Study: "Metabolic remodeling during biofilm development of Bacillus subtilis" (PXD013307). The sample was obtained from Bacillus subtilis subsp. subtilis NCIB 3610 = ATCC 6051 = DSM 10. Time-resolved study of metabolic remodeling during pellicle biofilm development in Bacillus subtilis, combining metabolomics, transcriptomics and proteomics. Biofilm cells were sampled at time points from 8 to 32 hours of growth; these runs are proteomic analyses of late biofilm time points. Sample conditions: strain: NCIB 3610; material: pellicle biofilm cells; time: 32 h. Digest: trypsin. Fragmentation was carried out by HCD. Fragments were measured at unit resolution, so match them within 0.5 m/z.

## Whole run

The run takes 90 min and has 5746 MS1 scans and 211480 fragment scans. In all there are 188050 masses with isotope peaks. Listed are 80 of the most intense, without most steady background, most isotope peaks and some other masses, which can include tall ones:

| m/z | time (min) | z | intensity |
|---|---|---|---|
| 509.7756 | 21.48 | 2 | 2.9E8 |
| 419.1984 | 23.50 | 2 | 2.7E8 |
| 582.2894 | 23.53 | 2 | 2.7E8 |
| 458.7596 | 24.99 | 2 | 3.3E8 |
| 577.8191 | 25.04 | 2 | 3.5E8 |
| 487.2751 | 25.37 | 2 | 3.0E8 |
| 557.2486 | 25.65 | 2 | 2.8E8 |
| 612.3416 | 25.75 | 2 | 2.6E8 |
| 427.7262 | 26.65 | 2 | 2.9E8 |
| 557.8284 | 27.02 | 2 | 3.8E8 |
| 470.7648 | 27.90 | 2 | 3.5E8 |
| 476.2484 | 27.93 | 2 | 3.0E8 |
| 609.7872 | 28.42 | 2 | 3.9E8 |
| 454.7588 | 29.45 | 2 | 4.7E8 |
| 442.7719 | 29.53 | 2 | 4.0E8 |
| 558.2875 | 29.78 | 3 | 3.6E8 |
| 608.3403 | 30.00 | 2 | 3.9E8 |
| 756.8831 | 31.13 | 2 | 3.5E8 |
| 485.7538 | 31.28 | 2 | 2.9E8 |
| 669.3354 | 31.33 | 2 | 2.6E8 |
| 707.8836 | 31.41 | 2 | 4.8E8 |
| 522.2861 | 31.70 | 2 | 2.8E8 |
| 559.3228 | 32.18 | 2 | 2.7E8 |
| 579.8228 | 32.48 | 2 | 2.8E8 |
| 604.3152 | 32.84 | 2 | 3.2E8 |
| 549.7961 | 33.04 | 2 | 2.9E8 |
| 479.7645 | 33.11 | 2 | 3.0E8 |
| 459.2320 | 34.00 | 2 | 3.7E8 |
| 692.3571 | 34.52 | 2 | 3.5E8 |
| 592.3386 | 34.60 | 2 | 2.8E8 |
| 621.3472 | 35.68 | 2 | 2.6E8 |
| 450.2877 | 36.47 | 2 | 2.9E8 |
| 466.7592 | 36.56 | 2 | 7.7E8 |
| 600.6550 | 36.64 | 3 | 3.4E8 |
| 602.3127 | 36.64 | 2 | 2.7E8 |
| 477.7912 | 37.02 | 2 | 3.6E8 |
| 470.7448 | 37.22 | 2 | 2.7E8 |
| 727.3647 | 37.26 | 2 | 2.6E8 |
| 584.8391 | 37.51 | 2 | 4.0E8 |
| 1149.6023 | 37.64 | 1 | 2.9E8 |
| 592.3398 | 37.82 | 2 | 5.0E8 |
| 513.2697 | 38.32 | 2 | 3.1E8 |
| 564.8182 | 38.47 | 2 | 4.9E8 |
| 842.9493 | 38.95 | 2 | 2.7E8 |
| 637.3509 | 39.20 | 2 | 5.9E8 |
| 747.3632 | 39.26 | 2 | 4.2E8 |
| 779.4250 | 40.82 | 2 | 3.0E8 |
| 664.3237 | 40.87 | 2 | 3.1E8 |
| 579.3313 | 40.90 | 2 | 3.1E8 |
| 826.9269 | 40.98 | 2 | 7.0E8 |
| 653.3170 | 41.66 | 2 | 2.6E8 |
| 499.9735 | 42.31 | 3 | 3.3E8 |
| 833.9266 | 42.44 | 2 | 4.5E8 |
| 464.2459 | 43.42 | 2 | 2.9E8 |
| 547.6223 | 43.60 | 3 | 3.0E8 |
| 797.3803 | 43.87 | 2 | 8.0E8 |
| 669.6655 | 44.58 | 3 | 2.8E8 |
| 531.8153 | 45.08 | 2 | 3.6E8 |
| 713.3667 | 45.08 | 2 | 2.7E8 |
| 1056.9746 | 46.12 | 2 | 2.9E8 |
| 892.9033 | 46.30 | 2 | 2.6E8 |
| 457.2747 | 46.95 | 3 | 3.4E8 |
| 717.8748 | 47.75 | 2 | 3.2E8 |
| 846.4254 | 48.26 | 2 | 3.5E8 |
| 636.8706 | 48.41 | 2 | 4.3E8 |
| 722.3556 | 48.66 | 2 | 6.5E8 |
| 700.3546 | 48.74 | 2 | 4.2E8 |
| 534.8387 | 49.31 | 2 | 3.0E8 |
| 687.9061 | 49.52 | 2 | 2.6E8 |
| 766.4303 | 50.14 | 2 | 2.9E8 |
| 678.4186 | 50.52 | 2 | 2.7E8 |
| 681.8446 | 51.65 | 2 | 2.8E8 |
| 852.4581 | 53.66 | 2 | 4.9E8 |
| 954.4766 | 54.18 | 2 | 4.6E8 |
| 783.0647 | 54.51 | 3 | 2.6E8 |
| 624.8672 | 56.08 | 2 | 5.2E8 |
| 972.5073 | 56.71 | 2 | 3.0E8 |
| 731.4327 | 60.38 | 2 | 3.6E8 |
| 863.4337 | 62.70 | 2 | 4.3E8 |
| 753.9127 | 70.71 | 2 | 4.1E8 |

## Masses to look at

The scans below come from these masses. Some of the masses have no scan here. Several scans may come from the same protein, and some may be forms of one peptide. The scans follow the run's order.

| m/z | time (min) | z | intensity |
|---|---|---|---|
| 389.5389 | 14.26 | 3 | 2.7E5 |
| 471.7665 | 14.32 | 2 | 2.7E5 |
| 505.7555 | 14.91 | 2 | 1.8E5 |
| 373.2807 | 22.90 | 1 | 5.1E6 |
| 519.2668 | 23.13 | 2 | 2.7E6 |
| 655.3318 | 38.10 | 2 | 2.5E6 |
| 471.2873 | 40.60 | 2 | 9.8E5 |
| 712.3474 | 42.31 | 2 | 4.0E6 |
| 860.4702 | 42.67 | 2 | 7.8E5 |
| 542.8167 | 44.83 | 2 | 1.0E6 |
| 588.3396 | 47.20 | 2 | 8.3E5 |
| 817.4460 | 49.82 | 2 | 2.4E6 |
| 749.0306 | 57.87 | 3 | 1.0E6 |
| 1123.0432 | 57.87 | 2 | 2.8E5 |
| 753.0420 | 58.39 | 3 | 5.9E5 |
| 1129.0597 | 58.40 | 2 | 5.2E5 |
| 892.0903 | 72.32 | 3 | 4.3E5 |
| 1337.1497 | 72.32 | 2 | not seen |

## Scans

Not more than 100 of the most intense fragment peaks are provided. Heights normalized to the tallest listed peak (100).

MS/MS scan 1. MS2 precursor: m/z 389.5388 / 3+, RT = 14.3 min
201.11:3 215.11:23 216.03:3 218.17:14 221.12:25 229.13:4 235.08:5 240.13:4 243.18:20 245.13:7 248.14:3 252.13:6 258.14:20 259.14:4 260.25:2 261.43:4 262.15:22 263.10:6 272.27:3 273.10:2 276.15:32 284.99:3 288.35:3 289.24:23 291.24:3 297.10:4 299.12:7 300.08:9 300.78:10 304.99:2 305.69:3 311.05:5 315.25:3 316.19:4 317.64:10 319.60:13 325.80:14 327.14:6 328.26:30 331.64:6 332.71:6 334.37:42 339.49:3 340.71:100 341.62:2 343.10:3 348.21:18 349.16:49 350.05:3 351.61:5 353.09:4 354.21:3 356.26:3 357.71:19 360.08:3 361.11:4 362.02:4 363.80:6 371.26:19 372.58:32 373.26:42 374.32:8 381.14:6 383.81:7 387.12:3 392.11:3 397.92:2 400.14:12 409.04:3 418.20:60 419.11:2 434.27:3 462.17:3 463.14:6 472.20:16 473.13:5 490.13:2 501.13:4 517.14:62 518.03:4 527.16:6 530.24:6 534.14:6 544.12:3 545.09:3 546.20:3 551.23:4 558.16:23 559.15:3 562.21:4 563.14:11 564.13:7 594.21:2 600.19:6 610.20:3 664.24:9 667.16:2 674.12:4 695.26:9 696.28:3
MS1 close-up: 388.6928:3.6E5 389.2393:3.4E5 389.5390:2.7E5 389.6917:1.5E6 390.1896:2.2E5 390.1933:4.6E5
Interpretation: RTENGHVPTR
Confidence: very likely
Other possibilities: none
From: Polyketide synthase PksR (pksR, O31784)
Identified fragments:
ion	m/z
b2+	258.14
y2+	276.15
b6++	348.21
y3+	373.26
y3+ isotope	374.32
b3+	387.12
y4+	472.20
y4+ isotope	473.13
b4+	501.13
b5+	558.16
b5+ isotope	559.15
b6+	695.26
b6+ isotope	696.28

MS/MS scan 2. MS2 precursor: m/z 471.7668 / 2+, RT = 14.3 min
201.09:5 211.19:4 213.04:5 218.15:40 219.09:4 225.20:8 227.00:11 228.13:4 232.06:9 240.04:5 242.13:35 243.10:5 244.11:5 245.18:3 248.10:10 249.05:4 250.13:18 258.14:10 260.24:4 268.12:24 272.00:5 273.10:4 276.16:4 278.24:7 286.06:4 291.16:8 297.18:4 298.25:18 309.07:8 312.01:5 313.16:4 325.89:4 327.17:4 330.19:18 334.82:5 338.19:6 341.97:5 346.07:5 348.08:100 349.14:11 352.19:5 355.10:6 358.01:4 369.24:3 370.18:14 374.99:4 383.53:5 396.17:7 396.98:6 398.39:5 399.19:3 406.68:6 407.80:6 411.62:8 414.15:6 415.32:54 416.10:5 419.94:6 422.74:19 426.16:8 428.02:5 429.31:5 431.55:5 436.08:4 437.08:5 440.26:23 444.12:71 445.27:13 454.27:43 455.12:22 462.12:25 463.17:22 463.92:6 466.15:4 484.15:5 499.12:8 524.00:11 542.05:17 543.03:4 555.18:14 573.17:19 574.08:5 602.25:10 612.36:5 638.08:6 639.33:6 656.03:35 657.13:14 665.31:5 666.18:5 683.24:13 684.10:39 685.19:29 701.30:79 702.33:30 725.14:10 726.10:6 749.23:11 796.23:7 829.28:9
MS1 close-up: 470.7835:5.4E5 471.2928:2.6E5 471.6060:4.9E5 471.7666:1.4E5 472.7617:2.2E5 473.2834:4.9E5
Interpretation: LKQEPEAK
Confidence: near certain
Other possibilities: none
From: Polyketide synthase PksR (pksR, O31784)
Identified fragments:
ion	m/z
y2-NH3+	201.09
y2+	218.15
b2-NH3+	225.20
b2+	242.13
b4++	250.13
b3-H2O+	352.19
b3+	370.18
y7++	415.32
y4-H2O+	426.16
y4+	444.12
y4+ isotope	445.27
y5-H2O+	555.18
y5+	573.17
y5+ isotope	574.08
y6-H2O+	683.24
y6+	701.30
y6+ isotope	702.33
y7+	829.28

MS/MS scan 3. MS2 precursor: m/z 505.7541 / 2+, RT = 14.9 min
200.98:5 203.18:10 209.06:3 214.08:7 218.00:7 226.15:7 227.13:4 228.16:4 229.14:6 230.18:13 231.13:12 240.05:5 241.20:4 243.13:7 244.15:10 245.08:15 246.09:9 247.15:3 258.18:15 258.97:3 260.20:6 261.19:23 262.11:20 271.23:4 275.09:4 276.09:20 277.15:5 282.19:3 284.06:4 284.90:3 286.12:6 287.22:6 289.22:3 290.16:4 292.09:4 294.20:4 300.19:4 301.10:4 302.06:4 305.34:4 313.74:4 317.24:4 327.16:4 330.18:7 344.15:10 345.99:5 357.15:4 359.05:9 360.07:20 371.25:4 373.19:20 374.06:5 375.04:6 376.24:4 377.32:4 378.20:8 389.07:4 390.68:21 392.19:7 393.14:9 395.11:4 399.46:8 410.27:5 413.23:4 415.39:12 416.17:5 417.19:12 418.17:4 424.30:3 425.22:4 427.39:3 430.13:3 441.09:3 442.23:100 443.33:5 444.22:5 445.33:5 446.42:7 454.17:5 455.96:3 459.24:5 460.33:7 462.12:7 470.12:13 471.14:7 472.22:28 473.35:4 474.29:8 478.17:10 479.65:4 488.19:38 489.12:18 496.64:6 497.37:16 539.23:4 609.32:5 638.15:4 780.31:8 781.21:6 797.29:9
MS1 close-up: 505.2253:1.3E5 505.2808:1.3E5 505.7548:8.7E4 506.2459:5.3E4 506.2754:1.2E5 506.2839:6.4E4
Relative to scan 1, the neutral mass is about 156.10 Da lighter. The peaks in common include that scan's y2+, y3+ and y4+. Moved by the same mass: that scan's b6+ to 539.23 (b5+ here).
Interpretation: TENGHVPTR
Confidence: near certain
Other possibilities: none
From: Polyketide synthase PksR (pksR, O31784)
Identified fragments:
ion	m/z
a2+	203.18
y2-H2O+	258.18
y2+	276.09
b3-H2O+	327.16
y3+	373.19
y3+ isotope	374.06
y7++	390.68
y4+	472.22
y4+ isotope	473.35
b5+	539.23
y5+	609.32
b6+	638.15
y7+	780.31

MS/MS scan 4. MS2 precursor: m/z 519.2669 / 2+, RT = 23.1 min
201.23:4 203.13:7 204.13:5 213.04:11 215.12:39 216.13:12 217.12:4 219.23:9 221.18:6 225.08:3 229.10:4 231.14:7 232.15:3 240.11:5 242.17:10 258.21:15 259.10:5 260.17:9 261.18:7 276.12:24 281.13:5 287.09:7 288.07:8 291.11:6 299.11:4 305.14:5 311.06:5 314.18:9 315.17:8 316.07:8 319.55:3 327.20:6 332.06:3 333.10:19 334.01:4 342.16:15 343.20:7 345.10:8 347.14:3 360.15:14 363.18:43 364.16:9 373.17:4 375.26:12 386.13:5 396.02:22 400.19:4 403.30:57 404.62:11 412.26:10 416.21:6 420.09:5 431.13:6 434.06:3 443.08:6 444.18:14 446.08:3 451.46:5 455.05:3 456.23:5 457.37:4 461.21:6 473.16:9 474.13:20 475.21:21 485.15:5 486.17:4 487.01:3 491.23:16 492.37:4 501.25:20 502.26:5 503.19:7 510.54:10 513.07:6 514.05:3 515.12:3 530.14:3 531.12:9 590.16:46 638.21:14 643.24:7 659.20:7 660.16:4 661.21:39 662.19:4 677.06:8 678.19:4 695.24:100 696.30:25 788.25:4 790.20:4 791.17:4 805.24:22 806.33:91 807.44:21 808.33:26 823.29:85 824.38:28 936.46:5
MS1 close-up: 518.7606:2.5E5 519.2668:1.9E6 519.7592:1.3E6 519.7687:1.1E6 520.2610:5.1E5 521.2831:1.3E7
Interpretation: TLQGFQSEK
Confidence: near certain
Other possibilities: none
From: Probable capsular polysaccharide biosynthesis protein YwqC (ywqC, P96715)
Identified fragments:
ion	m/z
b2+	215.12
y2+	276.12
b3+	343.20
y3-H2O+	345.10
y3+	363.18
y3+ isotope	364.16
b4+	400.19
y7-H2O++	403.30
y7++	412.26
y4-H2O+	473.16
y4+	491.23
y4+ isotope	492.37
y5+	638.21
y6+	695.24
y6+ isotope	696.30
y7-NH3+	806.33
y7-NH3+ isotope	807.44
y7+	823.29
y7+ isotope	824.38
y8+	936.46

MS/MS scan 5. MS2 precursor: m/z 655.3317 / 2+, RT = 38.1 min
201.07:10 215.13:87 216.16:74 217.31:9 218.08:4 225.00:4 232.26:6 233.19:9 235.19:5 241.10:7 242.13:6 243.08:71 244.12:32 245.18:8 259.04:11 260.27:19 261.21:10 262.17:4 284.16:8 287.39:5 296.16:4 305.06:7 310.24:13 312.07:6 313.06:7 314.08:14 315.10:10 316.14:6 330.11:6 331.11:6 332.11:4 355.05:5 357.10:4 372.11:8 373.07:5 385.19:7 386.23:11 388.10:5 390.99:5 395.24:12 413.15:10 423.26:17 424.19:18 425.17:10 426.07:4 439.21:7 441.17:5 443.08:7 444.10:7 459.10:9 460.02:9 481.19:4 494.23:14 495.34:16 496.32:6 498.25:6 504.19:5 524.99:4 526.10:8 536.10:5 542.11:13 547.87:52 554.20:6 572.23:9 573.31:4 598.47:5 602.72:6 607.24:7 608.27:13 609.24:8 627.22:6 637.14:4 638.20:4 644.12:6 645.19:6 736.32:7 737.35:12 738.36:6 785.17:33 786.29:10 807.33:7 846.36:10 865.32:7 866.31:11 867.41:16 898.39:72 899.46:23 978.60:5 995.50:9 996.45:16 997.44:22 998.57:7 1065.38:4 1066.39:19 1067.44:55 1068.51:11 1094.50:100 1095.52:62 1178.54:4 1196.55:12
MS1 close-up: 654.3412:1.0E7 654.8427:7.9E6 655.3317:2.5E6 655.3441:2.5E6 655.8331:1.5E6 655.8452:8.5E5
Interpretation: SQPVLENFYGR
Confidence: near certain
Other possibilities: none
From: Polyketide synthase PksR (pksR, O31784)
Identified fragments:
ion	m/z
y2+	232.26
b3-NH3+	296.16
b3+	313.06
y3+	395.24
y4+	542.11
y9++	547.87
y6+	785.17
y6+ isotope	786.29
y7+	898.39
y7+ isotope	899.46
y8+	997.44
y8+ isotope	998.57
y9+	1094.50
y9+ isotope	1095.52

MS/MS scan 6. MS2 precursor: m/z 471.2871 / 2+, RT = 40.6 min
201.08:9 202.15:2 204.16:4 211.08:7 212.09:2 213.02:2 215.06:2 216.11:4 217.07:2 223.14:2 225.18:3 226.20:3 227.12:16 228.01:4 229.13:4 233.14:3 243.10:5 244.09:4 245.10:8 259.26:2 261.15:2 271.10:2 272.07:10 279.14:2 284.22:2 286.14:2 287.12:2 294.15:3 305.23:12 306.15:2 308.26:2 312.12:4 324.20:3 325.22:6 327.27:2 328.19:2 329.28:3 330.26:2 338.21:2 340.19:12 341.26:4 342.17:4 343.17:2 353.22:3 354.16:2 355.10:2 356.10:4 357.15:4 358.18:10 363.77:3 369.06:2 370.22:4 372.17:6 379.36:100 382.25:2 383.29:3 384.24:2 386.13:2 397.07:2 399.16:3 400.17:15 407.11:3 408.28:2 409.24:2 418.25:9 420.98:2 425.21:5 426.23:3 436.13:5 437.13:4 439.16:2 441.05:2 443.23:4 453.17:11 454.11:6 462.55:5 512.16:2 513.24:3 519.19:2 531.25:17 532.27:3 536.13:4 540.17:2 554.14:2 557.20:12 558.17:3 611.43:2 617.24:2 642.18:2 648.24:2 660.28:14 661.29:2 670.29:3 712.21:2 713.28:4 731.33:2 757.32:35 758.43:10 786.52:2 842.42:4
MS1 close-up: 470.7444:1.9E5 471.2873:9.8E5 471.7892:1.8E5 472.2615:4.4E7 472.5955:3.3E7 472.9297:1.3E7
Interpretation: ALPEILTGK
Confidence: near certain
Other possibilities: none
From: Polyketide synthase PksR (pksR, O31784)
Identified fragments:
ion	m/z
y3+	305.23
y7++	379.36
y4-H2O+	400.17
y4+	418.25
y5-H2O+	513.24
y5+	531.25
y5+ isotope	532.27
y6+	660.28
y6+ isotope	661.29
y7+	757.32
y7+ isotope	758.43

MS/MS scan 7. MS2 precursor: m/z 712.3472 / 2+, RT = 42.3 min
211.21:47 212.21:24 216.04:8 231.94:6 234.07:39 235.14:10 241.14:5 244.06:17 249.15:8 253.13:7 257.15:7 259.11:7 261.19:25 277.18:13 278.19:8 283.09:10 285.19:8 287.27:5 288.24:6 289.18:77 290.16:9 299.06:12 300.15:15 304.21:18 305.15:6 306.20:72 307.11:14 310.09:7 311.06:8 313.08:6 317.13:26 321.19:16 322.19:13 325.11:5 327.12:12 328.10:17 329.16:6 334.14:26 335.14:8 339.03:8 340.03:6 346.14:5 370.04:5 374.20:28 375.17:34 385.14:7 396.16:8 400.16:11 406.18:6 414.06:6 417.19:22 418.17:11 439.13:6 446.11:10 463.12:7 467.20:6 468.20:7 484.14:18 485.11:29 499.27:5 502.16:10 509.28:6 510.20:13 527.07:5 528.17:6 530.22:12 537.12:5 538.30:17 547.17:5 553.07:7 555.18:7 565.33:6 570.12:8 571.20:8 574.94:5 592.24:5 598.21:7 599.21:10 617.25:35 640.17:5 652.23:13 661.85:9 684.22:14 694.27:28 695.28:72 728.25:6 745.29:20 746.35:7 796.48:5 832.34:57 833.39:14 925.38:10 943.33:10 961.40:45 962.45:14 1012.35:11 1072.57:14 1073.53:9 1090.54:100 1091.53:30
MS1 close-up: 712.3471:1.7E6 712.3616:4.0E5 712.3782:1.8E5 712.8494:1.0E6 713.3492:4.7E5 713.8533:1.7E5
Interpretation: WFEESQSILER
Confidence: near certain
Other possibilities: none
From: Polyketide synthase PksR (pksR, O31784)
Identified fragments:
ion	m/z
y2+	304.21
a2+	306.20
b2+	334.14
y3-NH3+	400.16
y3+	417.19
b3+	463.12
y4+	530.22
b4+	592.24
y5+	617.25
y6-NH3+	728.25
y6+	745.29
y6+ isotope	746.35
y7+	832.34
y7+ isotope	833.39
y8+	961.40
y8+ isotope	962.45
y9+	1090.54
y9+ isotope	1091.53

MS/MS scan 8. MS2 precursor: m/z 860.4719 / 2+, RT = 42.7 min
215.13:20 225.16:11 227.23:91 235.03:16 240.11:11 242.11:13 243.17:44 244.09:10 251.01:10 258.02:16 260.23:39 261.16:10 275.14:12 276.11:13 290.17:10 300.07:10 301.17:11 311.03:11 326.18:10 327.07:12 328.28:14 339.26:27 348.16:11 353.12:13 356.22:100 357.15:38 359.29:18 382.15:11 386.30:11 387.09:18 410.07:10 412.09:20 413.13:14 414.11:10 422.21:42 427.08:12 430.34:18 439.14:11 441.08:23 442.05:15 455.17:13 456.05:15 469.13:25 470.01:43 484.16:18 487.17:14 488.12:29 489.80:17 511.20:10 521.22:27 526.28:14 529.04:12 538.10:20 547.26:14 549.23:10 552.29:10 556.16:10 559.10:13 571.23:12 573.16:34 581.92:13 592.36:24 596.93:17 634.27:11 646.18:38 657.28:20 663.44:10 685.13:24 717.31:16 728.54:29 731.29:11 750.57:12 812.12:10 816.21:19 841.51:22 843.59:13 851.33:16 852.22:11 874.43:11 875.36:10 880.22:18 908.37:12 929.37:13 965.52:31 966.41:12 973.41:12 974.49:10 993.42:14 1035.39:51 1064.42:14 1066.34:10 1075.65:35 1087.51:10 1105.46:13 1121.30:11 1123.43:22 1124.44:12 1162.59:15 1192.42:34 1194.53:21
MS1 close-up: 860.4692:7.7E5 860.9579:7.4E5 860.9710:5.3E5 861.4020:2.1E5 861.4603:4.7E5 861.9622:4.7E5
Interpretation: ILEIGAGTGGTSAAVFQK
Confidence: near certain
Other possibilities: none
From: Polyketide synthase PksR (pksR, O31784)
Identified fragments:
ion	m/z
b2+	227.23
y2+	275.14
a3+	328.28
b3+	356.22
y3+	422.21
b4+	469.13
y4+	521.22
b5+	526.28
y5+	592.36
y6+	663.44
y7+	750.57
y9+	908.37
y10+	965.52
y10+ isotope	966.41
y11+	1066.34
y12+	1123.43
y12+ isotope	1124.44
y13+	1194.53

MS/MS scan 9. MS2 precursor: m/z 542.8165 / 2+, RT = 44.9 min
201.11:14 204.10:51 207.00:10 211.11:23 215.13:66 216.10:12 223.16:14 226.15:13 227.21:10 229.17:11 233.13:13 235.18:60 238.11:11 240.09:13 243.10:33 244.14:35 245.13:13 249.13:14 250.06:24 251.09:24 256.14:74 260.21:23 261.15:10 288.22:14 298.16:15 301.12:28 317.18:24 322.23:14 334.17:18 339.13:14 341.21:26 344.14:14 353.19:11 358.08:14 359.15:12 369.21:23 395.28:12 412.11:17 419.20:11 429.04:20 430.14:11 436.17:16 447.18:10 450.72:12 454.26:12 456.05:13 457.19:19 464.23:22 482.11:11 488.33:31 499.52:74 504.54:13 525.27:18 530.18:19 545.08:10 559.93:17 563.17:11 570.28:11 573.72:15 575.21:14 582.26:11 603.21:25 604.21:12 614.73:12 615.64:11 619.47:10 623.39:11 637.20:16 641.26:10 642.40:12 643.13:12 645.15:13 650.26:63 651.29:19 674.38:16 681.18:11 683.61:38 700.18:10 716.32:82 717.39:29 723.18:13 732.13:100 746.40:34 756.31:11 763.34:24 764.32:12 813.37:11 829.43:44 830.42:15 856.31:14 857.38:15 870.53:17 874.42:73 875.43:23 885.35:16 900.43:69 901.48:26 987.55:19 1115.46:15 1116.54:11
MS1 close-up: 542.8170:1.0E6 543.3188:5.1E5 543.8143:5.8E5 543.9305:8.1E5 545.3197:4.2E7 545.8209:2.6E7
Interpretation: SPAILDEVIK
Confidence: near certain
Other possibilities: none
From: Probable capsular polysaccharide biosynthesis protein YwqC (ywqC, P96715)
Identified fragments:
ion	m/z
b3-H2O+	238.11
y2-NH3+	243.10
b3+	256.14
y2+	260.21
y3-H2O+ or a4+	341.21
y3+	359.15
b4+	369.21
y8++	450.72
b5-H2O+	464.23
y4+	488.33
y9++	499.52
y5+	603.21
y5+ isotope	604.21
y6+	716.32
y6+ isotope	717.39
y7+	829.43
y7+ isotope	830.42
y8+	900.43
y8+ isotope	901.48

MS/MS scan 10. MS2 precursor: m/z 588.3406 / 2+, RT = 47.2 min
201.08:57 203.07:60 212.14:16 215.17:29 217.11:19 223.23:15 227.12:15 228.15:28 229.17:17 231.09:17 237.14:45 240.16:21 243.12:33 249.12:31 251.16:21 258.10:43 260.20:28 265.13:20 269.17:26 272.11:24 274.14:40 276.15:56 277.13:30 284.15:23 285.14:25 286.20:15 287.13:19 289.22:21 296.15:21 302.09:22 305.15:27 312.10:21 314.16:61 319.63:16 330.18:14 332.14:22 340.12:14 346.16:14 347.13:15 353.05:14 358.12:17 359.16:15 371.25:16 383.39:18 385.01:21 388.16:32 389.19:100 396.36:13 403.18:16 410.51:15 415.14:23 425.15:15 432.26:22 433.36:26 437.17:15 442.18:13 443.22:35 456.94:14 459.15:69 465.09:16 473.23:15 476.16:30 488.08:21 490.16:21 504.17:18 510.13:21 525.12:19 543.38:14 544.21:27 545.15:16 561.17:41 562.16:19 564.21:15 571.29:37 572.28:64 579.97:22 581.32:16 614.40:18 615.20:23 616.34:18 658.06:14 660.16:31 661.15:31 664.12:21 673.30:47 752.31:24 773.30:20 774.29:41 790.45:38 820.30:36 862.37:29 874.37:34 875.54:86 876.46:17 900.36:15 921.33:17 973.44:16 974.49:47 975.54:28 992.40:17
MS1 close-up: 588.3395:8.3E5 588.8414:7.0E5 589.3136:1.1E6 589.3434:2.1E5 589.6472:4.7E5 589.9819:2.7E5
Interpretation: AMVTLVETALK
Confidence: near certain
Other possibilities: none
From: Polyketide synthase PksR (pksR, O31784)
Identified fragments:
ion	m/z
b2+	203.07
y2+	260.20
a3+	274.14
b3-H2O+	284.15
b3+	302.09
b4-H2O+	385.01
b4+	403.18
y4+	432.26
y5+	561.17
y5+ isotope	562.16
b6+	615.20
y6+	660.16
y7+	773.30
y8+	874.37
y9+	973.44

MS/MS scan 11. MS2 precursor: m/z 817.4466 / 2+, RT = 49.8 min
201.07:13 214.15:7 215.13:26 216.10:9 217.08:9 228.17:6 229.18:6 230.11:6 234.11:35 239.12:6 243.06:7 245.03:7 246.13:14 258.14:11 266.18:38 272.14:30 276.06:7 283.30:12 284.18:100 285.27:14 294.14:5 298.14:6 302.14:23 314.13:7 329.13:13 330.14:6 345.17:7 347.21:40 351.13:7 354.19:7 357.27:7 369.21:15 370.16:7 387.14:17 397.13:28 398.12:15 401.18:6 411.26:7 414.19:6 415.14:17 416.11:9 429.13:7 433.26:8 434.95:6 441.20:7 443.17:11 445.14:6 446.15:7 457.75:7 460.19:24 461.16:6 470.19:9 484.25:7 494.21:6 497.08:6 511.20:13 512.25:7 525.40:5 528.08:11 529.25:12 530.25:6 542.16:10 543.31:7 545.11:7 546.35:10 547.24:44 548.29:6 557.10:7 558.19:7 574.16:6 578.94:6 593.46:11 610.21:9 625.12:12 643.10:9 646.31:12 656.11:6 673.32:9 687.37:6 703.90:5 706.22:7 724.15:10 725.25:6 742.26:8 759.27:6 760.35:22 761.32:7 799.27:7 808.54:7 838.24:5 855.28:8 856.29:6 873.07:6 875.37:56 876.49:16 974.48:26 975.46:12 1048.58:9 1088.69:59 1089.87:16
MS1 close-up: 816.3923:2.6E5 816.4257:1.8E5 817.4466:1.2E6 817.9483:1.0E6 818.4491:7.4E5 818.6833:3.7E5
Interpretation: ITSIMNVDNVSILSK
Confidence: near certain
Other possibilities: none
From: Probable capsular polysaccharide biosynthesis protein YwqC (ywqC, P96715)
Identified fragments:
ion	m/z
b2+	215.13
y2+	234.11
b3-H2O+	284.18
b3+	302.14
y3-H2O+	329.13
y3+	347.21
a4+	387.14
b4-H2O+	397.13
b4+	415.14
y4-NH3+	443.17
y4+	460.19
y4+ isotope	461.16
y5-H2O+ or b5-NH3+	529.25
b5+	546.35
y5+	547.24
y5+ isotope	548.29
y11++	610.21
y6+	646.31
b7+	759.27
y7+	760.35
y7+ isotope	761.32
y8+	875.37
y8+ isotope	876.49
y9+	974.48
y9+ isotope	975.46
y10+	1088.69
y10+ isotope	1089.87

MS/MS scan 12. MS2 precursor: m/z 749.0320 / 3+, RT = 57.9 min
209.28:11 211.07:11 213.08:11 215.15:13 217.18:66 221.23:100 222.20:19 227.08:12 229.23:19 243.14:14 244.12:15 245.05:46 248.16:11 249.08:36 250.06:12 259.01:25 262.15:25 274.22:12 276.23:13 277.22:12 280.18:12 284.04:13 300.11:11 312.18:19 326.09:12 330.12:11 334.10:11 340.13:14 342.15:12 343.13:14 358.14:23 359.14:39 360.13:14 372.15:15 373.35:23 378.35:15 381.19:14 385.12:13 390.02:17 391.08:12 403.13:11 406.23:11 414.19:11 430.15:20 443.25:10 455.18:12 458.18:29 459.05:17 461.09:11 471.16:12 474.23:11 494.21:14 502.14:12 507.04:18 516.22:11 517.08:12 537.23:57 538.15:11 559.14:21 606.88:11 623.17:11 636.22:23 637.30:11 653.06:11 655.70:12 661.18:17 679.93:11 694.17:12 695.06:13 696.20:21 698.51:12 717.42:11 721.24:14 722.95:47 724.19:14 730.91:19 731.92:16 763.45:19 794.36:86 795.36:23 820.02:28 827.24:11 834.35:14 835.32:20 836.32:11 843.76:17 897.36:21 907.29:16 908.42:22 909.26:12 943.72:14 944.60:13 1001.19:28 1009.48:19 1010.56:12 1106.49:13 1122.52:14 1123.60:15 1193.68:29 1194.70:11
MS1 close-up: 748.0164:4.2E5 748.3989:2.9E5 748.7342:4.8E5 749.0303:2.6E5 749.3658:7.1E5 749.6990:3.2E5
Interpretation: DENAETAAHIANTIASVFQDK
Confidence: near certain
Other possibilities: none
From: Probable capsular polysaccharide biosynthesis protein YwqC (ywqC, P96715)
Identified fragments:
ion	m/z
a2+	217.18
b2-H2O+	227.08
y2-H2O+	244.12
b2+	245.05
y2+	262.15
b3+	359.14
b3+ isotope	360.13
y3-H2O+	372.15
b4+	430.15
y4+	537.23
y4+ isotope	538.15
b5+	559.14
y5+	636.22
y5+ isotope	637.30
y7+	794.36
y7+ isotope	795.36
y17++	908.42
y19++	1001.19
y10+	1122.52
y11+	1193.68
y11+ isotope	1194.70

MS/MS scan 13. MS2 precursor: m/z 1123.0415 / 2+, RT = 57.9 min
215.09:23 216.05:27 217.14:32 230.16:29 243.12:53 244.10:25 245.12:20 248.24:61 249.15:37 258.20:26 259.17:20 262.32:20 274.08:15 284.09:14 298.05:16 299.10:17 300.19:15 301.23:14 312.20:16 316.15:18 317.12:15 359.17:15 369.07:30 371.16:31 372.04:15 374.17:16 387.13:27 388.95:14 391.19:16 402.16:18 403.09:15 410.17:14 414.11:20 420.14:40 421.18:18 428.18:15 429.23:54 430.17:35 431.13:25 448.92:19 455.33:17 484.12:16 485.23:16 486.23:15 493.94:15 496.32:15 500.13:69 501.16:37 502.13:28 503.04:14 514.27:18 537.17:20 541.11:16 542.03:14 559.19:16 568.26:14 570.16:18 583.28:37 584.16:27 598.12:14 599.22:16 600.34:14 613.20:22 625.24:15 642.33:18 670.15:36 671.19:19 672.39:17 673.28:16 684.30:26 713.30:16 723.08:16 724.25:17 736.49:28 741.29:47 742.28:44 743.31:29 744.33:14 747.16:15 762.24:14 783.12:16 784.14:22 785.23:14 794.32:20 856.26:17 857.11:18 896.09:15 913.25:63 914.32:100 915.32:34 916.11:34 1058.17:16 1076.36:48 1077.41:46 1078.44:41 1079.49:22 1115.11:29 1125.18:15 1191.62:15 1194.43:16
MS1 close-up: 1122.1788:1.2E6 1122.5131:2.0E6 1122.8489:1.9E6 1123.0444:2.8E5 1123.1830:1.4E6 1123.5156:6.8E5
The same neutral mass as scan 12, in a different charge state and at about the same time. The peaks in common include scan 12's b3+, b5+, y2+, y4+ and y7+.
Interpretation: DENAETAAHIANTIASVFQDK
Confidence: very likely
Other possibilities: none
From: Probable capsular polysaccharide biosynthesis protein YwqC (ywqC, P96715)
Identified fragments:
ion	m/z
a2+	217.14
y2+	262.32
b3+	359.17
a4+	402.16
y4+	537.17
b5-H2O+	541.11
b5+	559.19
b6-H2O+	642.33
b7-H2O+	713.30
y7+	794.32

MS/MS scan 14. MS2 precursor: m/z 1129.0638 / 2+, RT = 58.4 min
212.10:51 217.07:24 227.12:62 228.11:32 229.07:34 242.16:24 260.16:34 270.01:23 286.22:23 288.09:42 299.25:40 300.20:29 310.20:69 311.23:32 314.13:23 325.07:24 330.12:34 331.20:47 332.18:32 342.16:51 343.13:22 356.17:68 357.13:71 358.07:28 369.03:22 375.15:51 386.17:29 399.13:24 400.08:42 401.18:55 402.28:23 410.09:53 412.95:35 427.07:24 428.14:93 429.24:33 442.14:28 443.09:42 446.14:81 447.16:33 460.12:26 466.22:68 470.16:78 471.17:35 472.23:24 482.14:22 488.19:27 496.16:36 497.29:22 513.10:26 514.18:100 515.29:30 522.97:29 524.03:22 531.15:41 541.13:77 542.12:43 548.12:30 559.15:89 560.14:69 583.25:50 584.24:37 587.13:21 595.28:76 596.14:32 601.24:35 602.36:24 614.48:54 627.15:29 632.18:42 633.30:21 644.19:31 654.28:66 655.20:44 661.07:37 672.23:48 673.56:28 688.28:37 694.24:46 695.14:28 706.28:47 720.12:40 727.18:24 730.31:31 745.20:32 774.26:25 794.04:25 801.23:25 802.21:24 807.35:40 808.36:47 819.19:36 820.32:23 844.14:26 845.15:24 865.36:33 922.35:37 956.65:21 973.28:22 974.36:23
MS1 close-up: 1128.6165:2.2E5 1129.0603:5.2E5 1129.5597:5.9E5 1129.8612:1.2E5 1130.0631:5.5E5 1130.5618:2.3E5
Interpretation: ASATDILFPNSSMDLVEGVYK
Confidence: near certain
Other possibilities: none
From: Polyketide synthase PksR (pksR, O31784)
Identified fragments:
ion	m/z
b3-H2O+	212.10
y2+	310.20
b4+	331.20
b5-H2O+	428.14
b5-H2O+ isotope	429.24
b5+	446.14
b5+ isotope	447.16
y4+	466.22
b6+	559.15
y5+	595.28
y5+ isotope	596.14
y11++	614.48
b7+	672.23
y6+	694.24
b8-H2O+	801.23
y7+	807.35
b8+	819.19
b8+ isotope	820.32
y8+	922.35

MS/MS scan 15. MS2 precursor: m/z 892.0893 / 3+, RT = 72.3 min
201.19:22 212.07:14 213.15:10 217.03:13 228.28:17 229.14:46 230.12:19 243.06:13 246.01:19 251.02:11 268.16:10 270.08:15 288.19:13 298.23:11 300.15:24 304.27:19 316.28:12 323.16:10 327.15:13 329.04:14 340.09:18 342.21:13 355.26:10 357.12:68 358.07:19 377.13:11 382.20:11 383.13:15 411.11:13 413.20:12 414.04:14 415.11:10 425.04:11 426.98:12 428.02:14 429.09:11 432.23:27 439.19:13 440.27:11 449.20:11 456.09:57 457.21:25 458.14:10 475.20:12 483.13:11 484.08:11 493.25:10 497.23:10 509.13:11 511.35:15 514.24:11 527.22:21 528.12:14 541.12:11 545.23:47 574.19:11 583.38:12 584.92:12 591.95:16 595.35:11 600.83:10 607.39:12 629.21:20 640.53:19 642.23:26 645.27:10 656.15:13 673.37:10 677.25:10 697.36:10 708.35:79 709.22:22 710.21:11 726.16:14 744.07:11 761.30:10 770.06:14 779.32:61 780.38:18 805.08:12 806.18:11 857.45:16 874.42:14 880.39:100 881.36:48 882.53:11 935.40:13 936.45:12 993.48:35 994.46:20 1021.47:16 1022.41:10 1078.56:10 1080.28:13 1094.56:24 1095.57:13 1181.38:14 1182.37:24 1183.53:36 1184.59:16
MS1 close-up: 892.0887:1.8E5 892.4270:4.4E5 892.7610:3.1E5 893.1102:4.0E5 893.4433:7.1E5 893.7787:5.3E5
Interpretation: NNQVADYFN[+0.9840]DVLADTLTAYLQER
Confidence: likely
Other possibilities: none
From: Polyketide synthase PksR (pksR, O31784), if the peptide is right
Identified fragments:
ion	m/z
b2-NH3+	212.07
b2+	229.14
b3-NH3+	340.09
b3+	357.12
b3+ isotope	358.07
y3+	432.23
b4-NH3+	439.19
b4+	456.09
b5+	527.22
y4+	545.23
b6+	642.23
y12++	697.36
y5+	708.35
y5+ isotope	709.22
y6+	779.32
y6+ isotope	780.38
y7+	880.39
y7+ isotope	881.36
y16++ or b8-NH3+	935.40
y8+	993.48
y8+ isotope	994.46
y9+	1094.56
y9+ isotope	1095.57
b10+	1182.37

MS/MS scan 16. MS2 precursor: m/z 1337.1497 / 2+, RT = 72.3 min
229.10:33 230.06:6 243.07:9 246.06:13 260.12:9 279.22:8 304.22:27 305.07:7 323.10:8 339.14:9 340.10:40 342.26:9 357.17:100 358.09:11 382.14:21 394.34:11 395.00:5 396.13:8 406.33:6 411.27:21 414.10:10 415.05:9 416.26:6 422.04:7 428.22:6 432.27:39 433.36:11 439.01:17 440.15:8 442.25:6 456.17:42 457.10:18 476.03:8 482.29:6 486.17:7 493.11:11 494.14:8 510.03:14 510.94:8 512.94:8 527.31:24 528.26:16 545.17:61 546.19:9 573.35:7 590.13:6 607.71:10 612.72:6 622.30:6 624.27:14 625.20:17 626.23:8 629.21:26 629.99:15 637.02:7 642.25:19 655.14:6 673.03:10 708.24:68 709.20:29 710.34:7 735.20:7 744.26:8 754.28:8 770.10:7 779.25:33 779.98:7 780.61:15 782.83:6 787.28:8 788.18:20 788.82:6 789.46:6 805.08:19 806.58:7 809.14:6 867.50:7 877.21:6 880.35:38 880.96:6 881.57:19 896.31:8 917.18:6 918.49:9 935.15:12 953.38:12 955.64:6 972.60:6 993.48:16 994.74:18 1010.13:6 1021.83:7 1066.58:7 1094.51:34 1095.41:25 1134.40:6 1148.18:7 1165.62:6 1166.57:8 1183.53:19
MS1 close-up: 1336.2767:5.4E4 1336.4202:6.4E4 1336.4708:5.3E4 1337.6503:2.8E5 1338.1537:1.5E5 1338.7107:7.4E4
Interpretation: NNQVADYFNDVLADTLTAYLQER
Confidence: near certain
Other possibilities: none
From: Polyketide synthase PksR (pksR, O31784)
Identified fragments:
ion	m/z
b2+	229.10
y2+	304.22
b3-H2O+	339.14
b3-NH3+	340.10
b3+	357.17
b3+ isotope	358.09
y3-H2O+	414.10
a4+	428.22
y3+	432.27
y3+ isotope	433.36
b4-NH3+	439.01
b4+	456.17
b4+ isotope	457.10
b5+	527.31
y4+	545.17
y4+ isotope	546.19
b6-H2O+	624.27
b6-NH3+	625.20
b6-NH3+ isotope	626.23
b6+	642.25
y5+	708.24
y5+ isotope	709.20
y6+	779.25
b7-H2O+	787.28
b7-NH3+	788.18
y7+	880.35
y16++ or b8-NH3+	935.15
y8+	993.48
b9+	1066.58
y9+	1094.51
y9+ isotope	1095.41

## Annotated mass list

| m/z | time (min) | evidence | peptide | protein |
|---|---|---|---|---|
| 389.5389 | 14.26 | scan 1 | RTENGHVPTR | pksR |
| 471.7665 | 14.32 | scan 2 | LKQEPEAK | pksR |
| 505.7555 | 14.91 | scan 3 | TENGHVPTR | pksR |
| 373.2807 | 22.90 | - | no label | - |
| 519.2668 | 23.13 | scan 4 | TLQGFQSEK | ywqC |
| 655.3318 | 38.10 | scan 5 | SQPVLENFYGR | pksR |
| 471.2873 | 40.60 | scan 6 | ALPEILTGK | pksR |
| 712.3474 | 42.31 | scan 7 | WFEESQSILER | pksR |
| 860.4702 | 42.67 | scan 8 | ILEIGAGTGGTSAAVFQK | pksR |
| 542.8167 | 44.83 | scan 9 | SPAILDEVIK | ywqC |
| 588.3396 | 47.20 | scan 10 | AMVTLVETALK | pksR |
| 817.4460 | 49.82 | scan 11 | ITSIMNVDNVSILSK | ywqC |
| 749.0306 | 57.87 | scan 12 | DENAETAAHIANTIASVFQDK | ywqC |
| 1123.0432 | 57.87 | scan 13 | DENAETAAHIANTIASVFQDK | ywqC |
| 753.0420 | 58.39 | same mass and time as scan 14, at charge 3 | ASATDILFPNSSMDLVEGVYK | pksR |
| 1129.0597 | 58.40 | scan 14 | ASATDILFPNSSMDLVEGVYK | pksR |
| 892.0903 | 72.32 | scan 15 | NNQVADYFN[+0.9840]DVLADTLTAYLQER (uncertain) | pksR, if the peptide is right |
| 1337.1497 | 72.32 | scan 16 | NNQVADYFNDVLADTLTAYLQER | pksR |

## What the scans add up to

- Scans 1, 2, 3, 5, 6, 7, 8, 10, 14 and 16: 10 peptides of Polyketide synthase PksR (pksR, O31784). These scans cover residues 27-48, 54-63, 90-161 and 164-181 of its 2543 residues. Scan 15 may belong here too.
- Scans 4, 9, 11, 12 and 13: 4 peptides of Probable capsular polysaccharide biosynthesis protein YwqC (ywqC, P96715). These scans cover residues 83-92, 124-159 and 232-240 of its 248 residues.